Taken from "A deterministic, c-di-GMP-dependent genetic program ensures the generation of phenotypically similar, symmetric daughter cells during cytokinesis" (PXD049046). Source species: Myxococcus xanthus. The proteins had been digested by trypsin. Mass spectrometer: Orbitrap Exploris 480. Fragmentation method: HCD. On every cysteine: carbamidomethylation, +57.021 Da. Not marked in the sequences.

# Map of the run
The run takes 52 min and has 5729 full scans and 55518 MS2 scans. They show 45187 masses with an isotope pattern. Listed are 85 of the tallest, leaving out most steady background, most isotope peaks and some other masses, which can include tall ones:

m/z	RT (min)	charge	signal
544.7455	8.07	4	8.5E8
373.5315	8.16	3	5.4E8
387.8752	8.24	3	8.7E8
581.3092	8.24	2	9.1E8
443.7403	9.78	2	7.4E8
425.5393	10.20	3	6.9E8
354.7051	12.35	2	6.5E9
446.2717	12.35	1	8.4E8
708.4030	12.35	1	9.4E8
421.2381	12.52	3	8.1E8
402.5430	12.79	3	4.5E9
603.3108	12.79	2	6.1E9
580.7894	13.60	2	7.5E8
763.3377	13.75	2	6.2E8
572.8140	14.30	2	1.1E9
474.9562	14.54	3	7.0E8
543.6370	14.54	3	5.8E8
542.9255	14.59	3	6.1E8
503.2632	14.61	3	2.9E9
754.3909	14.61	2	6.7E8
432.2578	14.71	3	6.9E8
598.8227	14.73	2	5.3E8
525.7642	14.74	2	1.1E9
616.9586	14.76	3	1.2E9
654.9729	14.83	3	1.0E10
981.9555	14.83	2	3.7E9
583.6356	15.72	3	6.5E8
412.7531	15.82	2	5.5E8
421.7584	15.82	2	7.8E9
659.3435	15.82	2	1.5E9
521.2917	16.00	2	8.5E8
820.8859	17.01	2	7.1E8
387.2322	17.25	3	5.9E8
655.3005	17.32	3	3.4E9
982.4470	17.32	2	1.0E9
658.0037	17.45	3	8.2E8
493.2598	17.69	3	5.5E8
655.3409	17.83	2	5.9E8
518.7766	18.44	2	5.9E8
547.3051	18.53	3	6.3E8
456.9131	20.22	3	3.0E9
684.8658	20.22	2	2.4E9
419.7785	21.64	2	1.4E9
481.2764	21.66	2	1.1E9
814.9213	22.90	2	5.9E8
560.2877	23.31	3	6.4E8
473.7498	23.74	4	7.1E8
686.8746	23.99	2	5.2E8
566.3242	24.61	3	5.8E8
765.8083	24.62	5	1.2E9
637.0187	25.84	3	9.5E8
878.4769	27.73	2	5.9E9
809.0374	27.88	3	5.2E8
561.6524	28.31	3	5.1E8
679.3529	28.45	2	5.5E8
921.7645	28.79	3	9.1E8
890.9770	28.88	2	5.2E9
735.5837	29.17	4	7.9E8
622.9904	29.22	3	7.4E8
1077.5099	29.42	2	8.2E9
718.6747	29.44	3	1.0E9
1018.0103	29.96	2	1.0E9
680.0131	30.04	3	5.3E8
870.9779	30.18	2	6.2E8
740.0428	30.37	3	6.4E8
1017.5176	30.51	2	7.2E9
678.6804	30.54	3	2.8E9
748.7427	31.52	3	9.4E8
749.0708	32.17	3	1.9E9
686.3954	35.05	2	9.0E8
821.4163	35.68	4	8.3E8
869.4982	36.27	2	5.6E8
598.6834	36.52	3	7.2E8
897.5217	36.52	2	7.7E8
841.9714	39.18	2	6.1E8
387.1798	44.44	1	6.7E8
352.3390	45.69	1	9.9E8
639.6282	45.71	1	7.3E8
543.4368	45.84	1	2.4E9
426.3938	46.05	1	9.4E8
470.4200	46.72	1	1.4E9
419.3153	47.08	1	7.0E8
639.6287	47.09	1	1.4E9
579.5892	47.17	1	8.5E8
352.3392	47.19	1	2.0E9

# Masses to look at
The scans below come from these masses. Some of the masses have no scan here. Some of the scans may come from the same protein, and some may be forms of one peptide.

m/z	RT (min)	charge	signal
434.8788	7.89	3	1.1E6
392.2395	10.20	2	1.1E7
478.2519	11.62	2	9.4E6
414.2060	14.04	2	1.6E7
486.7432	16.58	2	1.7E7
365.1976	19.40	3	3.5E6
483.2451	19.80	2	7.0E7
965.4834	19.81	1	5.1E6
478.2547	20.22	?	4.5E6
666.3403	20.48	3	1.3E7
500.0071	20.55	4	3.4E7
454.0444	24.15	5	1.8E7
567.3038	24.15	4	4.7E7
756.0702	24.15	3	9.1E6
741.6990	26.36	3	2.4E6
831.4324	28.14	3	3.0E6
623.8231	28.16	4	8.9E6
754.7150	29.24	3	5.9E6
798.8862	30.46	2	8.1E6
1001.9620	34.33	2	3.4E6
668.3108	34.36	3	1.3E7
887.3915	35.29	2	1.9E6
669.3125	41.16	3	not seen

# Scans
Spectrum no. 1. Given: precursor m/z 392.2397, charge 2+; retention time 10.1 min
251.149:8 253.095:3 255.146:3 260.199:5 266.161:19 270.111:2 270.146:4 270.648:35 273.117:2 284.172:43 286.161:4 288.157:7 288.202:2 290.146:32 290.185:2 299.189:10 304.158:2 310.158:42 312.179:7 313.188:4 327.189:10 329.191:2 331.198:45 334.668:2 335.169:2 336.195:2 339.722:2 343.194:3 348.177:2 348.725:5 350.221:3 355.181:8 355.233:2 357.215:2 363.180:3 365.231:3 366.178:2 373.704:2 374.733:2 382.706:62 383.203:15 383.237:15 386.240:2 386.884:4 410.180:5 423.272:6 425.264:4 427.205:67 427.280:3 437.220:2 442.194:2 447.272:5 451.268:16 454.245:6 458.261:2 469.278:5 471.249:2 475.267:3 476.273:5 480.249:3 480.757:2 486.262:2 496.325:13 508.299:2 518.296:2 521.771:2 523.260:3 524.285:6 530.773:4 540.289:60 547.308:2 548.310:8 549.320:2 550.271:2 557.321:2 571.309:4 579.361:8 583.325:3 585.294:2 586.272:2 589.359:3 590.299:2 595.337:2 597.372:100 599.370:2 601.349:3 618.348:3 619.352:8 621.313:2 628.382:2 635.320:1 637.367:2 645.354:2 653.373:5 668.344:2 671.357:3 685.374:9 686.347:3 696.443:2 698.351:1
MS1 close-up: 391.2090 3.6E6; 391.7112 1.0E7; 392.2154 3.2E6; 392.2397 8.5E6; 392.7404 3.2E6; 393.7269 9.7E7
Ions assigned: y2-18 266.161, b3-18 270.146, y2 284.172, b3 288.157, y5-18^2+ 290.185, y5^2+ 299.189, y6-18^2+ 339.722, y6^2+ 348.725, int(LVH) 350.221, y3-18 365.231, y3 383.237, int(TLVH) 451.268, y4 496.325, y5-18 579.361, y5 597.372, b6-18 619.352, b6 637.367, y6 696.443
Hits: {"SVTLVHK": "80%", "SVTIVHK": "15%"}

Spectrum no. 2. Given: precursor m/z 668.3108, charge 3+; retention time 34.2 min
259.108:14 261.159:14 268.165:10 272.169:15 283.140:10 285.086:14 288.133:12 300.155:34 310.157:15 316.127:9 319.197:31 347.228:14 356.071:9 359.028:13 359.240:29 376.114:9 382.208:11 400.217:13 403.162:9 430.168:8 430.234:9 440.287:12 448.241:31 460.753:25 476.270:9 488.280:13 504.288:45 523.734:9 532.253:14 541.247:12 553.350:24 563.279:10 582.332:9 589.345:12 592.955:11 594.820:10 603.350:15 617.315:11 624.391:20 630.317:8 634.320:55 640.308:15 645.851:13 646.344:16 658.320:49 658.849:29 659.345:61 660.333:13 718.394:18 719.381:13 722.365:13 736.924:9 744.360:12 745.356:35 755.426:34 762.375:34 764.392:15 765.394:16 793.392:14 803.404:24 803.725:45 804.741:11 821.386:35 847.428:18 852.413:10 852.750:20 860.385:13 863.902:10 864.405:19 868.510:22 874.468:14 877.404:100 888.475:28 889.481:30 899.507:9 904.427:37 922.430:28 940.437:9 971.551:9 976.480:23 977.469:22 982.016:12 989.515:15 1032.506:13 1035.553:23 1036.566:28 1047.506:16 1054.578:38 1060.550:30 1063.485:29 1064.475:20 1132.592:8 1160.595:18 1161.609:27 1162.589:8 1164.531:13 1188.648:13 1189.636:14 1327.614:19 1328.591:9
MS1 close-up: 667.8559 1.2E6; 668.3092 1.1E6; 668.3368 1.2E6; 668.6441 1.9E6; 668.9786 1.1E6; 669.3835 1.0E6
Ions assigned: b2-18 259.108, b3-18 316.127, y3 319.197, int(GDKV) 400.217, int(TWD) 403.162, y4-18 430.234, y4 448.241, y8-17^2+ 523.734, y8^2+ 532.253, y5 634.320, b6-18 658.320, y6-18 744.360, y6-17 745.356, y6 762.375, b7-18 821.386, y7-17 860.385, y14^2+ 863.902, y14^2+ isotope 864.405, y7 877.404, b8-18 922.430, b8 940.437, y8 1063.485, y9 1164.531, y10 1327.614
Hits: {"EFGDKVYTWDQWEATK": "99%"}
Looks chimeric with: DAIFGLDVPLM[Oxidation]K [z=2] - b3 300.155, y4 504.288, y5 603.350, y9 1035.553

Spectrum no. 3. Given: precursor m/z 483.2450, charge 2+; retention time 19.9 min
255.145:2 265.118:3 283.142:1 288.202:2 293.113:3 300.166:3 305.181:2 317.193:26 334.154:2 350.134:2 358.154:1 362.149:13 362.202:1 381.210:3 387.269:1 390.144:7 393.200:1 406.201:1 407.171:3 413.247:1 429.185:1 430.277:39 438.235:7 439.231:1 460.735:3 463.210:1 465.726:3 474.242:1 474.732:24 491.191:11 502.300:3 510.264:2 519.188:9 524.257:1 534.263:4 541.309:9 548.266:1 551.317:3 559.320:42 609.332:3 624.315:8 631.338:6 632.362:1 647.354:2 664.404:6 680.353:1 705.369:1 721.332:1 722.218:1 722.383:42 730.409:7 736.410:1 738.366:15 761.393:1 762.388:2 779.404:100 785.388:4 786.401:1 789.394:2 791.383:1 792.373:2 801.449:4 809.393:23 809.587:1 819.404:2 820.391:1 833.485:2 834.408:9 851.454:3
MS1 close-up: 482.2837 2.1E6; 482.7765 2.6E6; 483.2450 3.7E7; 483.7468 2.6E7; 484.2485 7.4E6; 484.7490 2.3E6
Ions assigned: int(YE-28) 265.118, int(YE) 293.113, y3-17 300.166, y3 317.193, int(GYE) 350.134, b3 407.171, y4-17 413.247, y4 430.277, precursor-18^2+ 474.242, precursor-17^2+ 474.732, y5-18 541.309, y5 559.320, y6 722.383, y7-18 761.393, y7 779.404
Hits: {"WGYELAAR": "99%"}

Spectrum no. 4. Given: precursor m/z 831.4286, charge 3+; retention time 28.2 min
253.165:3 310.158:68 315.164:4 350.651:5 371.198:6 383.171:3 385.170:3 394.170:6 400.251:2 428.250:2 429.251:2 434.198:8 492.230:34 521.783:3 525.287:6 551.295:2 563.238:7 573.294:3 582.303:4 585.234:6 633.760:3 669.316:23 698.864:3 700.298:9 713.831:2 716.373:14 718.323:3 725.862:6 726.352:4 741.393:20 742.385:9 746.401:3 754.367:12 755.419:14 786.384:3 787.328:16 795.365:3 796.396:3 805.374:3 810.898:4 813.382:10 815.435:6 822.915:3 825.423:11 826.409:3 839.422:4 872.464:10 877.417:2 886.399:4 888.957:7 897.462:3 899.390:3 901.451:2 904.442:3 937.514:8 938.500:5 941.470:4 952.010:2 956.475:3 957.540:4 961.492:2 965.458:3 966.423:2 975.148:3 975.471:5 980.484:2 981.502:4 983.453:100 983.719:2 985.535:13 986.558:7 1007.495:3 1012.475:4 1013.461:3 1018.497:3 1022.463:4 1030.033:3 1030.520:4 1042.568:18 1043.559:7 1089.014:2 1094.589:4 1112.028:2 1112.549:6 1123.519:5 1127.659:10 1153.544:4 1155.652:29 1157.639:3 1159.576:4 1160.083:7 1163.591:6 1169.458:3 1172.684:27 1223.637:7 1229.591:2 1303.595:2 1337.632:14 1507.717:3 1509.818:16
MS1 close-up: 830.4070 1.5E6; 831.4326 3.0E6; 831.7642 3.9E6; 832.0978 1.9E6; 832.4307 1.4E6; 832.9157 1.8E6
Ions assigned: b2-17 253.165, y6^2+ 350.651, y7-18^2+ 385.170, y7^2+ 394.170, y4 434.198, y9^2+ 492.230, b10^2+ 521.783, int(GIK[Biotin]) 525.287, int(K[Biotin]PV) 551.295, y5 563.238, y10^2+ 669.316, y6 700.298, b6 716.373, y11^2+ 725.862, b12-18^2+ 746.401, y12^2+ 754.367, b12^2+ 755.419, y7 787.328, y13^2+ 810.898, b7 815.435, precursor-18^3+ 825.423, y14^2+ 839.422, b8 872.464, y8 886.399, y15^2+ 888.957, y9-18 965.458, y9-17 966.423, y9 983.453, b9 985.535, b17^2+ 1030.033, b10 1042.568, y19^2+ 1112.028, a11 1127.659, b11 1155.652, b20^2+ 1159.576, b20^2+ isotope 1160.083, y10 1337.632, y12 1507.717, b12 1509.818
Hits: {"IRFPSDVGLGIK[Biotin]PVSHEGSDR": "90%"}

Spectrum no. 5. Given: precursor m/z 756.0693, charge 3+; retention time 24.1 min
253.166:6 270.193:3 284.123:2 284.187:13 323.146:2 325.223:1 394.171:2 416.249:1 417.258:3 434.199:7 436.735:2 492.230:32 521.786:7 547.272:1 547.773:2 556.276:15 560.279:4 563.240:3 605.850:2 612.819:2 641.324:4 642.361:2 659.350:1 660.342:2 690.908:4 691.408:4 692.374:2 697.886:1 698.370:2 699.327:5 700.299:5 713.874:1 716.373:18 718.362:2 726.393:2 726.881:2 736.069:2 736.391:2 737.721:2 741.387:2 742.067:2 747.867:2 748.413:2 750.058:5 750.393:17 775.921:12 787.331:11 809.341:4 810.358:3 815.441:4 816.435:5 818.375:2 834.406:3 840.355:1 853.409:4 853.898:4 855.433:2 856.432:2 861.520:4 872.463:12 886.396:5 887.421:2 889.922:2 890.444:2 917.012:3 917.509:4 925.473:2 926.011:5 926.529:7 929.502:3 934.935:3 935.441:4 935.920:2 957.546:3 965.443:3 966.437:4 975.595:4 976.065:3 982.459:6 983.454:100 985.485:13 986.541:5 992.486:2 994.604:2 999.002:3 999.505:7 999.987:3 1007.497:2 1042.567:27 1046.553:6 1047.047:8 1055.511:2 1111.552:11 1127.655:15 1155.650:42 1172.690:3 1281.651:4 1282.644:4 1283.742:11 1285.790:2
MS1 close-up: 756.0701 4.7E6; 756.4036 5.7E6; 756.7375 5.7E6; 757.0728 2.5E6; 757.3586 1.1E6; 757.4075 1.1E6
Against scan 4, the neutral mass is about 226.08 Da lighter. Recurring here: scan 4's y4, y5, y6, y7, y7^2+, y8, y9 and y9^2+. Moved by the same mass, divided by the ion's charge: scan 4's b12 to 1283.742, b17^2+ to 917.012, b20^2+ to 1046.553, y10 to 1111.552, y10^2+ to 556.276.
Ions assigned: b2-17 253.166, b2 270.193, int(KPV) 325.223, y7^2+ 394.171, b3 417.258, y4 434.199, b8^2+ 436.735, y9^2+ 492.230, b10^2+ 521.786, y10-18^2+ 547.272, y10-17^2+ 547.773, y10^2+ 556.276, y5 563.240, y11^2+ 612.819, y12^2+ 641.324, b13^2+ 690.908, b13^2+ isotope 691.408, b6-18 698.370, y6 700.299, b6 716.373, y14^2+ 726.393, precursor-18^3+ 750.058, precursor-17^3+ 750.393, y15^2+ 775.921, y7 787.331, b7 815.441, b8-17 855.433, b8-17 isotope 856.432, b8 872.463, y8 886.396, b17^2+ 917.012, b17^2+ isotope 917.509, y18^2+ 925.473, y9-18 965.443, y9-17 966.437, y9 983.454, y19^2+ 999.002, y19^2+ isotope 999.505, b10 1042.567, b20^2+ 1046.553, b20^2+ isotope 1047.047, y10 1111.552, a11 1127.655, b11 1155.650, y12 1281.651, y12 isotope 1282.644, b12 1283.742
Hits: {"IRFPSDVGLGIKPVSHEGSDR": "99%"}

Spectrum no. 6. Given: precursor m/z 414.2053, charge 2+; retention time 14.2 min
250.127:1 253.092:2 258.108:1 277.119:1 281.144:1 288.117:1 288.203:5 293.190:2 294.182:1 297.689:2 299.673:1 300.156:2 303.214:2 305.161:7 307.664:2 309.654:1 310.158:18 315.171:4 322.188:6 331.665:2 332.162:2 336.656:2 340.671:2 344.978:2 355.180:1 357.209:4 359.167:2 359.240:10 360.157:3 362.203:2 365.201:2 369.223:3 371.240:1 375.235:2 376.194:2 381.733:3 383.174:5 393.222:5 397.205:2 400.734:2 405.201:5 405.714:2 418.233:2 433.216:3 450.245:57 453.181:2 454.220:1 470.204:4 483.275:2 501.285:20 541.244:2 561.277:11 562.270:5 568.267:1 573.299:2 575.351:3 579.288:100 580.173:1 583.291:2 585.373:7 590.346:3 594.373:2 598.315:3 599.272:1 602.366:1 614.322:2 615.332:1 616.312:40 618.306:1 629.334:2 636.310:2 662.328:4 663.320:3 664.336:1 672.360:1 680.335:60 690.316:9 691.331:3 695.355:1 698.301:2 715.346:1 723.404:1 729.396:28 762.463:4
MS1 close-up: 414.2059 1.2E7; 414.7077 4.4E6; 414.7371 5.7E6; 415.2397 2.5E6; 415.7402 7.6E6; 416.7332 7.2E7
Ions assigned: int(EGA) 258.108, y5-18^2+ 281.144, int(TEG) 288.117, y2-17 305.161, y2 322.188, y6-18^2+ 331.665, y6-17^2+ 332.162, y6^2+ 340.671, b3-18 360.157, y3-17 376.194, y3 393.222, precursor-18^2+ 405.201, y4-17 433.216, y4 450.245, y5-18 561.277, y5 579.288, y6-18 662.328, y6 680.335
Hits: {"FTEGAFR": "99%"}

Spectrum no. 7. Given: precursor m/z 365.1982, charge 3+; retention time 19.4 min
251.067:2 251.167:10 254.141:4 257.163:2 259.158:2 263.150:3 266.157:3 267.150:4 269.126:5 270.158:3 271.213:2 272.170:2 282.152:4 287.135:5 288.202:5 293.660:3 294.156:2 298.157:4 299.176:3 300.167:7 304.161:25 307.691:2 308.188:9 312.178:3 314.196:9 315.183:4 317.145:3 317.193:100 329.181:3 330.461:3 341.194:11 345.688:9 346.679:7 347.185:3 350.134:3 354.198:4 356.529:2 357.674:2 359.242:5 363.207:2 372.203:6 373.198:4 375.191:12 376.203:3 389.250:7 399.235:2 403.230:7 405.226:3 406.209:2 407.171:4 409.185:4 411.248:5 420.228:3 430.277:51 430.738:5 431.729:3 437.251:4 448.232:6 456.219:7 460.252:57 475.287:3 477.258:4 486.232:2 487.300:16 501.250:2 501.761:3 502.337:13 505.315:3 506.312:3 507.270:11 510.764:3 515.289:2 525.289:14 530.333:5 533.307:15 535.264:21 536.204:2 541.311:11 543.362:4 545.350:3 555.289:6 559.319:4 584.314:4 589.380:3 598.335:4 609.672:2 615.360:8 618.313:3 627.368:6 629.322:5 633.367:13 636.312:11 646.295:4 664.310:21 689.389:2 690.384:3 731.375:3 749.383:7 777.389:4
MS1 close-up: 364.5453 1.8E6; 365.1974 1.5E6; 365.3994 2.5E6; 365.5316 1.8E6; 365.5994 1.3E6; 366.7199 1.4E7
Relative to scan 3, the neutral mass is about 128.10 Da heavier. The peaks in common include that scan's y3, y4 and y5. Moved by the same mass: that scan's b3 to 535.264 (b4 here).
Ions assigned: b2-17 298.157, y3-17 300.167, b2 315.183, y3 317.193, int(GYE) 350.134, b3 372.203, int(WGY) 407.171, y4 430.277, a4 507.270, b4 535.264, y5-18 541.311, y5 559.319, a5 636.312, b5-18 646.295, b5 664.310, b6 777.389
Hits: {"KWGYELAAR": "95%"}
Looks chimeric with: NKPHVNIGTIGHVDHGK [z=5] - y3 341.194, y4 456.219, b4 477.258, y5 555.289

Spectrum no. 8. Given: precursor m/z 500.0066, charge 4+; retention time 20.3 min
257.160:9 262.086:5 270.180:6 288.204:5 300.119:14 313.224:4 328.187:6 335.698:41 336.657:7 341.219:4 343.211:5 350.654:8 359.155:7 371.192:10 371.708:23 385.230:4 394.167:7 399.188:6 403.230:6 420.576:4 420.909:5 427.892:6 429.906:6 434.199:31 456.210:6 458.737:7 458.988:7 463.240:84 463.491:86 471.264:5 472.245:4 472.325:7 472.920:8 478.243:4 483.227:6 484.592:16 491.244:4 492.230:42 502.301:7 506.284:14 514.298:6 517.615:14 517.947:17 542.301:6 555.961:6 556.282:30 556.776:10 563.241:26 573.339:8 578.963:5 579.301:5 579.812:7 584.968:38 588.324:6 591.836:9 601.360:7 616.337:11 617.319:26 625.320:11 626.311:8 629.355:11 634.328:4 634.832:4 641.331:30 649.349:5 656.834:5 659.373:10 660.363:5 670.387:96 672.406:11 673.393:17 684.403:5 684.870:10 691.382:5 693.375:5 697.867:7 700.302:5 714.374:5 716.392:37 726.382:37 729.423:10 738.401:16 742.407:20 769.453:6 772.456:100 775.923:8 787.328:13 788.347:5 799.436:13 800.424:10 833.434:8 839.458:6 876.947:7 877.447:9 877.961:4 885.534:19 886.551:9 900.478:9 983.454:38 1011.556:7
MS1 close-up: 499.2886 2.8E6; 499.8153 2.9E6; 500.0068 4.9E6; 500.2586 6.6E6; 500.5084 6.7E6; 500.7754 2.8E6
Against scan 5, this peptide measures about 269.19 Da lighter. Recurring here: scan 5's y7, y7^2+, y9, y9^2+, y10^2+, y12^2+, y14^2+ and y15^2+.
Ions assigned: int(VGL) 270.180, int(PSD) 300.119, int(GLGI) 341.219, y6^2+ 350.654, int(SDVG) 359.155, y10^3+ 371.192, y7^2+ 394.167, int(PSDV) 399.188, y12^3+ 427.892, y4 434.199, int(PSDVG) 456.210, y18^4+ 463.240, y18^4+ isotope 463.491, y9-18^2+ 483.227, y14^3+ 484.592, y9^2+ 492.230, y15^3+ 517.615, y15^3+ isotope 517.947, y16^3+ 555.961, y10^2+ 556.282, y5 563.241, y17^3+ 584.968, y18^3+ 617.319, y12^2+ 641.331, y13^2+ 697.867, y6 700.302, y14^2+ 726.382, y15^2+ 775.923, y7 787.328, y16^2+ 833.434, y17^2+ 876.947, y17^2+ isotope 877.447, y9 983.454
Hits: {"FPSDVGLGIKPVSHEGSDR": "99%"}

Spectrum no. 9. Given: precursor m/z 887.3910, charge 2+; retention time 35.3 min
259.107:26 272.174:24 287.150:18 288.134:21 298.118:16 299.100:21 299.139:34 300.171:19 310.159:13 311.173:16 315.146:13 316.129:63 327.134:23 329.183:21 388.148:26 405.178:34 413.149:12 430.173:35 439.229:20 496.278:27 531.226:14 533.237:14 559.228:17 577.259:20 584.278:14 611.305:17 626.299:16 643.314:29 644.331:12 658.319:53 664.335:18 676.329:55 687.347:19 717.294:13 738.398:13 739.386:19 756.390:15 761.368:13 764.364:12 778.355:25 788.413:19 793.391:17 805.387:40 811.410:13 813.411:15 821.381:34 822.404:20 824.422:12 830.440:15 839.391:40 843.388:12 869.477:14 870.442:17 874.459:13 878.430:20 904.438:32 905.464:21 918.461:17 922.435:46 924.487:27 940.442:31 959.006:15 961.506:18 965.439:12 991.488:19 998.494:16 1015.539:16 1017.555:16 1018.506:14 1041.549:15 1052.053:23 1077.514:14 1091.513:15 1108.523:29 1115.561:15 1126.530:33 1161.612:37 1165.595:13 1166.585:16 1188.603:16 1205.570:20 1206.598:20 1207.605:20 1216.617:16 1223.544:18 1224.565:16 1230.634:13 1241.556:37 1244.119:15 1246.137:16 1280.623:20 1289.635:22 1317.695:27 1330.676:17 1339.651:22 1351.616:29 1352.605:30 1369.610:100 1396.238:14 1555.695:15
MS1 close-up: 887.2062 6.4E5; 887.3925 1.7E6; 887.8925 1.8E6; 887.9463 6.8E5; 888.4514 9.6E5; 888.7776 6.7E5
Relative to scan 2, this peptide measures about 229.14 Da lighter. Recurring here: that scan's b8. Shifted by that mass: that scan's y5 to 405.178 (y3 here), y6 to 533.237 (y4 here).
Ions assigned: b2-18 259.107, b3-18 316.129, y3 405.178, int(WDQ) 430.173, y4 533.237, b5 577.259, b6-18 658.319, b6 676.329, b12^2+ 778.355, b7-18 821.381, b7 839.391, b8-18 922.435, b8 940.442, b9-18 1108.523, b9 1126.530, b10-18 1223.544, b10 1241.556, b11-18 1351.616, b11-17 1352.605, b11 1369.610, b12 1555.695
Hits: {"EFGDKVYTWDQWEA": "99%"}

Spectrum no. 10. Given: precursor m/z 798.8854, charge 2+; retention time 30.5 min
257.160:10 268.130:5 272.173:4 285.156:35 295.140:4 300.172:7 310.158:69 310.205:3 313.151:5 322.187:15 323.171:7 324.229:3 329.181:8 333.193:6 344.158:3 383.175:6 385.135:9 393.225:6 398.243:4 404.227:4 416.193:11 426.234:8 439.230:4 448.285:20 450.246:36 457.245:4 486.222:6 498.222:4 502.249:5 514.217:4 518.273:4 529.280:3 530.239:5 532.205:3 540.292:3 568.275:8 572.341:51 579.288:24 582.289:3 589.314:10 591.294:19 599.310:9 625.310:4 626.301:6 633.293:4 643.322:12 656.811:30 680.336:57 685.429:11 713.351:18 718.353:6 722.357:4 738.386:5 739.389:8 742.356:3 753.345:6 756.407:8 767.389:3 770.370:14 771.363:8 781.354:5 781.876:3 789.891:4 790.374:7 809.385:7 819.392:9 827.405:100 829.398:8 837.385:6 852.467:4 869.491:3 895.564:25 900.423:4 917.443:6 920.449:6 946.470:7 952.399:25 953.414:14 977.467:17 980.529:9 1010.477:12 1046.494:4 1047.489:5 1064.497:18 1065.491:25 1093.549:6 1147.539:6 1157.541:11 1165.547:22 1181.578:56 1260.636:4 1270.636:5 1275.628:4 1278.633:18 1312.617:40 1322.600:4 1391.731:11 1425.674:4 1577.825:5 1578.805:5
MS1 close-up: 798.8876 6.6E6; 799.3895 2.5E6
Compared with scan 6, this peptide measures about 769.36 Da heavier. Recurring here: that scan's y2, y3, y4, y5 and y6.
Ions assigned: a3 257.160, b3-17 268.130, b3 285.156, y2 322.187, y3 393.225, b4 416.193, y4 450.246, int(MK[Biotin]) 486.222, int(K[Biotin]F) 502.249, y5 579.288, y8-18^2+ 582.289, y8^2+ 591.294, int(MK[Biotin]F) 633.293, y9^2+ 656.811, y6 680.336, y10^2+ 713.351, b5-17 753.345, b5 770.370, precursor-17^2+ 790.374, y7 827.405, b6 917.443, y8 1181.578, y9 1312.617
Hits: {"GNIMK[Biotin]FTEGAFR": "90%"}

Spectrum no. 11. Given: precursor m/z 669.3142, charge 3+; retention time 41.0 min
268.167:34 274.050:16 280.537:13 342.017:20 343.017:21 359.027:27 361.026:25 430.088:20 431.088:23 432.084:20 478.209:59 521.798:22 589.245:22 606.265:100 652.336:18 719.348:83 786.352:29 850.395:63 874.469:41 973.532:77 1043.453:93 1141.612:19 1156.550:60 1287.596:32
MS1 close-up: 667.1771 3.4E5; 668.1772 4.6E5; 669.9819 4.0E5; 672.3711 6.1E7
Ions assigned: y4 478.209, y5-17 589.245, y5 606.265, y6 719.348, b6 786.352, y7 850.395, b9 1043.453, b10 1156.550, b11 1287.596
Hits: {"HLGWYEAADLMIQGMDR": "90%"}

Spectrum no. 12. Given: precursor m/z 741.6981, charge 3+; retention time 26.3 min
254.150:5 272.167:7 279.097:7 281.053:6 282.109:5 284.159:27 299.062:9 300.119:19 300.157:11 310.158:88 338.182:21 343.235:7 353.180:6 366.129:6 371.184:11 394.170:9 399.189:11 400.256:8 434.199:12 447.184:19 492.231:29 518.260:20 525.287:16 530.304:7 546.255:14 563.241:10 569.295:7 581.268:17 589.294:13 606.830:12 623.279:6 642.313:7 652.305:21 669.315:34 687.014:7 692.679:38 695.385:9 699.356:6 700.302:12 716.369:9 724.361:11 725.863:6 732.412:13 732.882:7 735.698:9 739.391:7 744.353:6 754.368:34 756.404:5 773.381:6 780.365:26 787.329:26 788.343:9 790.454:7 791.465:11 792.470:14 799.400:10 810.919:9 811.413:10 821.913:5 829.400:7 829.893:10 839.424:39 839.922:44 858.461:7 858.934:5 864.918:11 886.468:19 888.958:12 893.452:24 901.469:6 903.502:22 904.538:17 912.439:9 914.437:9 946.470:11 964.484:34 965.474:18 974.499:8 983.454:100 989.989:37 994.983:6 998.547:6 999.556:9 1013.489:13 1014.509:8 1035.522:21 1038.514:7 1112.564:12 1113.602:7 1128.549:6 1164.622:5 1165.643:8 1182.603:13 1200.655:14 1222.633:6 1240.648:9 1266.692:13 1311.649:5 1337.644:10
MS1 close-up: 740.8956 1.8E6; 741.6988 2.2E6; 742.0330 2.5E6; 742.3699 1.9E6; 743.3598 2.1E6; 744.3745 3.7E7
Relative to scan 8, the neutral mass is about 226.08 Da heavier. Recurring here: scan 8's y4, y5, y6, y7, y7^2+, y9 and y9^2+. Shifted by that mass, divided by the ion's charge: scan 8's y10^2+ to 669.315, y12^2+ to 754.368, y13^2+ to 810.919, y14^2+ to 839.424, y15^2+ to 888.958.
Ions assigned: int(PSD-18) 282.109, int(PVS) 284.159, int(PSD) 300.119, y7^2+ 394.170, int(PSDV) 399.189, y4 434.199, b4 447.184, y9^2+ 492.231, a5 518.260, int(GIK[Biotin]) 525.287, b5 546.255, y5 563.241, int(PSDVGL) 569.295, y10^2+ 669.315, y18^3+ 692.679, y6 700.302, b7 716.369, y11^2+ 725.863, precursor-18^3+ 735.698, y12^2+ 754.368, b8 773.381, y7 787.329, y13^2+ 810.919, b14-18^2+ 821.913, y14^2+ 839.424, y14^2+ isotope 839.922, b9 886.468, y15^2+ 888.958, y16^2+ 946.470, y9 983.454, y17^2+ 989.989, y18^2+ 1038.514, b10-18 1222.633, b10 1240.648, y10 1337.644
Hits: {"FPSDVGLGIK[Biotin]PVSHEGSDR": "90%"}

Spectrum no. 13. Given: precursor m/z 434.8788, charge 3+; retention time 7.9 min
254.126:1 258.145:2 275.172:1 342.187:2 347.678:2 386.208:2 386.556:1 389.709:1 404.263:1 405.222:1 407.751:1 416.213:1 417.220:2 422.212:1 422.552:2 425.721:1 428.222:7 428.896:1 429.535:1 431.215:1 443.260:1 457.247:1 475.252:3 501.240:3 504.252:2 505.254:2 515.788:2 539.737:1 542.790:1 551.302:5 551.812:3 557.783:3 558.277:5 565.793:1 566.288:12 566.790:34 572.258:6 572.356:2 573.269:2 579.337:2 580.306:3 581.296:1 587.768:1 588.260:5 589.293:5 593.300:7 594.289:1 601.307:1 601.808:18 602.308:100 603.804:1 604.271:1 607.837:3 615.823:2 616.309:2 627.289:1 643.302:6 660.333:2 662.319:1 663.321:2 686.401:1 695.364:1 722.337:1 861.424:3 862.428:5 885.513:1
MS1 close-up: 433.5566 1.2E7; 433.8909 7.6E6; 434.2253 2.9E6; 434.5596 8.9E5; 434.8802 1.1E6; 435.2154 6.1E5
Ions assigned: y2-17 258.145, y2 275.172, y3-18 386.208, b5 457.247, y4 475.252, b6 572.258, y5 589.293, y12^2+ 616.309, b7 643.302, y6 660.333
Hits: {"AAKGEDAANAEQK": "90%"}

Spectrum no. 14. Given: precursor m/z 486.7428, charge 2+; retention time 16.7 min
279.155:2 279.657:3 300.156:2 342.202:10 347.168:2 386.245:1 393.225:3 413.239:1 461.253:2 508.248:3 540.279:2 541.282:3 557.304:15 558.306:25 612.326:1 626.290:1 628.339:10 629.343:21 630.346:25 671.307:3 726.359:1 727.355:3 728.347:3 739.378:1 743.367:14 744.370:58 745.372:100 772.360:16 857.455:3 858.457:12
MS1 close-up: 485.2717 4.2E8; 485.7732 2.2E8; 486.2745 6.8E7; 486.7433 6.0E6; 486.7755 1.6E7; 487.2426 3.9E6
Ions assigned: y3 393.225, y4 508.248, y5 671.307, y6 772.360
Hits: {"TVTYDFAR": "90%"}
Looks chimeric with: LIDAPLGDR [z=2] - b3 342.202, y3 347.168, b4 413.239, y5 557.304, y6 628.339, y7 743.367

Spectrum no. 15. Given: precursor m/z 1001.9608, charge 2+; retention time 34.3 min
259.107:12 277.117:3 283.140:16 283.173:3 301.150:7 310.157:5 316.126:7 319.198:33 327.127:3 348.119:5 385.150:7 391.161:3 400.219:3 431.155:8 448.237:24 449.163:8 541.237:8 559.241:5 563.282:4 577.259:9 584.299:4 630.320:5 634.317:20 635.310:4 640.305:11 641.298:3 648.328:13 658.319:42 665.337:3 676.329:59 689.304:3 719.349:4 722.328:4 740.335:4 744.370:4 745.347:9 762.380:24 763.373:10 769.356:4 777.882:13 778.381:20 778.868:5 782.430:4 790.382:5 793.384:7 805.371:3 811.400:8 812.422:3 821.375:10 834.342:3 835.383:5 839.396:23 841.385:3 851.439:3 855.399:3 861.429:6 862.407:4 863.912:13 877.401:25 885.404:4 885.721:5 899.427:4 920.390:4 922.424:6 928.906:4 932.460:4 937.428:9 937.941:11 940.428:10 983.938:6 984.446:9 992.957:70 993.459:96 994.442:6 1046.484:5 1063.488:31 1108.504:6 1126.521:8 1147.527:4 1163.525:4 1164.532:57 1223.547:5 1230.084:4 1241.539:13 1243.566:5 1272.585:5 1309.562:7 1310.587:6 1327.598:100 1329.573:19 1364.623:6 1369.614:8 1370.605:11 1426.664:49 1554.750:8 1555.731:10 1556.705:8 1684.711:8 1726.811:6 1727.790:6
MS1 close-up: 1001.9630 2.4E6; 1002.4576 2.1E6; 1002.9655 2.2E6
Same neutral mass as scan 2, in a different charge state and at about the same time. Recurring here: that scan's y4, y5, y6, y7, y8, y9, y10 and y14^2+.
Ions assigned: b2-18 259.107, b2 277.117, int(GDK) 301.150, b3-18 316.126, y3 319.198, int(GDKV) 400.219, b4-18 431.155, y4 448.237, b4 449.163, b5-18 559.241, b5 577.259, y5 634.317, b6-18 658.319, b6 676.329, y6-18 744.370, y6-17 745.347, y6 762.380, y12-17^2+ 769.356, y12^2+ 777.882, y12^2+ isotope 778.381, a7 811.400, b7-18 821.375, b13-17^2+ 834.342, y13^2+ 835.383, b7 839.396, y14-17^2+ 855.399, y14^2+ 863.912, y7 877.401, b15-17^2+ 920.390, b8-18 922.424, b15^2+ 928.906, y15^2+ 937.428, b8 940.428, precursor-18^2+ 992.957, precursor-17^2+ 993.459, y8 1063.488, b9-18 1108.504, b9 1126.521, y9-17 1147.527, y9 1164.532, b10-18 1223.547, b10 1241.539, y10-18 1309.562, y10-17 1310.587, y10 1327.598, b11 1369.614, y11 1426.664, y12 1554.750, b13 1684.711, y14 1726.811
Hits: {"EFGDKVYTWDQWEATK": "99%"}

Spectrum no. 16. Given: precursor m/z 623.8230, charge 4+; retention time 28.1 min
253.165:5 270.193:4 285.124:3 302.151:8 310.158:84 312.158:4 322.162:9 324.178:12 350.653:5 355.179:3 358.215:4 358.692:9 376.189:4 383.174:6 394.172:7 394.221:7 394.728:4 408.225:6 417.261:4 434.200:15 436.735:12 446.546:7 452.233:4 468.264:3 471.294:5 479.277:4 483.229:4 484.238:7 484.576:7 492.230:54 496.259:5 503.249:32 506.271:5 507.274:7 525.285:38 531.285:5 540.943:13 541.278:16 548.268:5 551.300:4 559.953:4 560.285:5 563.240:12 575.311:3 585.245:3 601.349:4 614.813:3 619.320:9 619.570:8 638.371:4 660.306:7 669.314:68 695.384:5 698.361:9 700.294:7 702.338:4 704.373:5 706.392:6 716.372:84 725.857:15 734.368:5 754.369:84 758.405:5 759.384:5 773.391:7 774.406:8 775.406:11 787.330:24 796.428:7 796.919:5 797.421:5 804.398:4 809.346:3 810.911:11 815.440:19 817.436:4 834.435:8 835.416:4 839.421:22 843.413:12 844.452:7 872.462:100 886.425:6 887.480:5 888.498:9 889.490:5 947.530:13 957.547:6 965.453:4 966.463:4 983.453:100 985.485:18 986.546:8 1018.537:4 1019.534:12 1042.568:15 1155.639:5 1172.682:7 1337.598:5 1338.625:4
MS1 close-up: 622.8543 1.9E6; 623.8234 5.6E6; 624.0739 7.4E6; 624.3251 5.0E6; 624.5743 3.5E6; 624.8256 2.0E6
The same neutral mass as scan 4, in a different charge state and at about the same time. Recurring here: that scan's y7^2+, y9, y9^2+, y10^2+, y11^2+, y12^2+, y13^2+ and y14^2+.
Ions assigned: b2-17 253.165, b2 270.193, y6^2+ 350.653, b6^2+ 358.692, y7^2+ 394.172, b7^2+ 408.225, b3 417.261, y4 434.200, b8^2+ 436.735, y10^3+ 446.546, int(K[Biotin]P) 452.233, int(IK[Biotin]) 468.264, y9-18^2+ 483.229, y11^3+ 484.238, y11^3+ isotope 484.576, y9^2+ 492.230, y12^3+ 503.249, int(GIK[Biotin]) 525.285, y13^3+ 540.943, y13^3+ isotope 541.278, int(K[Biotin]PV) 551.300, y14^3+ 559.953, y14^3+ isotope 560.285, y5 563.240, b5 601.349, precursor-18^4+ 619.320, precursor-17^4+ 619.570, int(LGIK[Biotin]) 638.371, y10-18^2+ 660.306, y10^2+ 669.314, b6-18 698.361, y6 700.294, b6 716.372, y11^2+ 725.857, y12^2+ 754.369, b20^3+ 773.391, y7 787.330, b7-18 797.421, y13^2+ 810.911, b7 815.440, y14^2+ 839.421, b8 872.462, y9-18 965.453, y9-18 isotope 966.463, y9 983.453, b10 1042.568, b11 1155.639
Hits: {"IRFPSDVGLGIK[Biotin]PVSHEGSDR": "90%"}

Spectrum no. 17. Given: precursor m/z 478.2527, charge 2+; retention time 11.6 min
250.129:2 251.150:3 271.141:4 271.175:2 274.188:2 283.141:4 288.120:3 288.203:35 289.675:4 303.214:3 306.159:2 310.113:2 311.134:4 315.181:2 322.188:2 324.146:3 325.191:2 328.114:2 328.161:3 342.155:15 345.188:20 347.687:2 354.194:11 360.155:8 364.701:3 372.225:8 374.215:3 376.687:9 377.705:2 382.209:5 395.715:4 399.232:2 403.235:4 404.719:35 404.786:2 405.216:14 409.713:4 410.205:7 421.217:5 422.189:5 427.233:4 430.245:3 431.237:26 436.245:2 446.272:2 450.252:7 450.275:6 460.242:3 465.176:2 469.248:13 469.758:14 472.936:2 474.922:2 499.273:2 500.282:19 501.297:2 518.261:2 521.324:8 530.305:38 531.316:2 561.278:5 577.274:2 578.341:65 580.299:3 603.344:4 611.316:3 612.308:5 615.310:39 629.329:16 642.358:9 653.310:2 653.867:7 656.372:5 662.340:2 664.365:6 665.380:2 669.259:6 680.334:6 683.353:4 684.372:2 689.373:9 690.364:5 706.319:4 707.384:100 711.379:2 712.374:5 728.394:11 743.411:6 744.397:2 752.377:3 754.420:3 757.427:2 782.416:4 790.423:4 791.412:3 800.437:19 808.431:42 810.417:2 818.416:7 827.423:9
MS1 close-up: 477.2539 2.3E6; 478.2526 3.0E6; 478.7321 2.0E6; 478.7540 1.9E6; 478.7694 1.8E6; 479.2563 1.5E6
Compared with scan 6, this peptide measures about 128.09 Da heavier. Shifted by that mass, divided by the ion's charge: scan 6's y3 to 521.324 (y4 here), y4 to 578.341 (y5 here), y5 to 707.384 (y6 here), y6 to 808.431 (y7 here), y6^2+ to 404.719 (y7^2+ here).
Ions assigned: int(TEG) 288.120, y5^2+ 289.675, y2 303.214, y6-18^2+ 345.188, y6^2+ 354.194, b3-18 360.155, y7-18^2+ 395.715, y7^2+ 404.719, precursor-18^2+ 469.248, y4 521.324, y5 578.341, y6-18 689.373, y6-17 690.364, y6 707.384, y7-18 790.423, y7-17 791.412, y7 808.431
Hits: {"FTEGAFRK": "99%"}
Looks chimeric with: GVGNVVGGAAR [z=2] - b4 328.161, y4 374.215, b5 427.233, y5 431.237, y6 530.305, b9 711.379, y8 743.411, b10 782.416, y9 800.437

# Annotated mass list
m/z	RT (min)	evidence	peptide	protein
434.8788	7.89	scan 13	AAKGEDAANAEQK	icd
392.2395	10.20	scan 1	SVTLVHK (I or L uncertain)	icd
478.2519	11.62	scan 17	FTEGAFRK	icd
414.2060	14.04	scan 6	FTEGAFR	icd
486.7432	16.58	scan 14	TVTYDFAR	icd
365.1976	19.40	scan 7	KWGYELAAR	icd
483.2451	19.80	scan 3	WGYELAAR	icd
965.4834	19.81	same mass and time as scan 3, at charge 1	WGYELAAR	icd
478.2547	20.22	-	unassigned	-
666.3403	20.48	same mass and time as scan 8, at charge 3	FPSDVGLGIKPVSHEGSDR	icd
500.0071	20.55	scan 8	FPSDVGLGIKPVSHEGSDR	icd
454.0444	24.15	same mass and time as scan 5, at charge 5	IRFPSDVGLGIKPVSHEGSDR	icd
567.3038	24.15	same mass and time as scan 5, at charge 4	IRFPSDVGLGIKPVSHEGSDR	icd
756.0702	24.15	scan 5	IRFPSDVGLGIKPVSHEGSDR	icd
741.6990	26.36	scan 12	FPSDVGLGIK[Biotin]PVSHEGSDR	icd
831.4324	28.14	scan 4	IRFPSDVGLGIK[Biotin]PVSHEGSDR	icd
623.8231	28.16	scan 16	IRFPSDVGLGIK[Biotin]PVSHEGSDR	icd
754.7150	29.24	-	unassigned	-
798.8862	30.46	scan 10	GNIMK[Biotin]FTEGAFR	icd
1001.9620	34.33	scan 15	EFGDKVYTWDQWEATK	icd
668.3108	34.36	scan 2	EFGDKVYTWDQWEATK	icd
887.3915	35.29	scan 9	EFGDKVYTWDQWEA	icd
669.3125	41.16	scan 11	HLGWYEAADLMIQGMDR	icd

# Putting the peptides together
- Scans 1, 2, 3, 4, 5, 6, 7, 8, 9, 10, 11, 12, 13, 14, 15, 16 and 17: 13 peptides of Isocitrate dehydrogenase [NADP] (icd, Q1D6J3). These scans cover residues 184-204, 220-276, 377-393 and 399-406 of its 432 residues.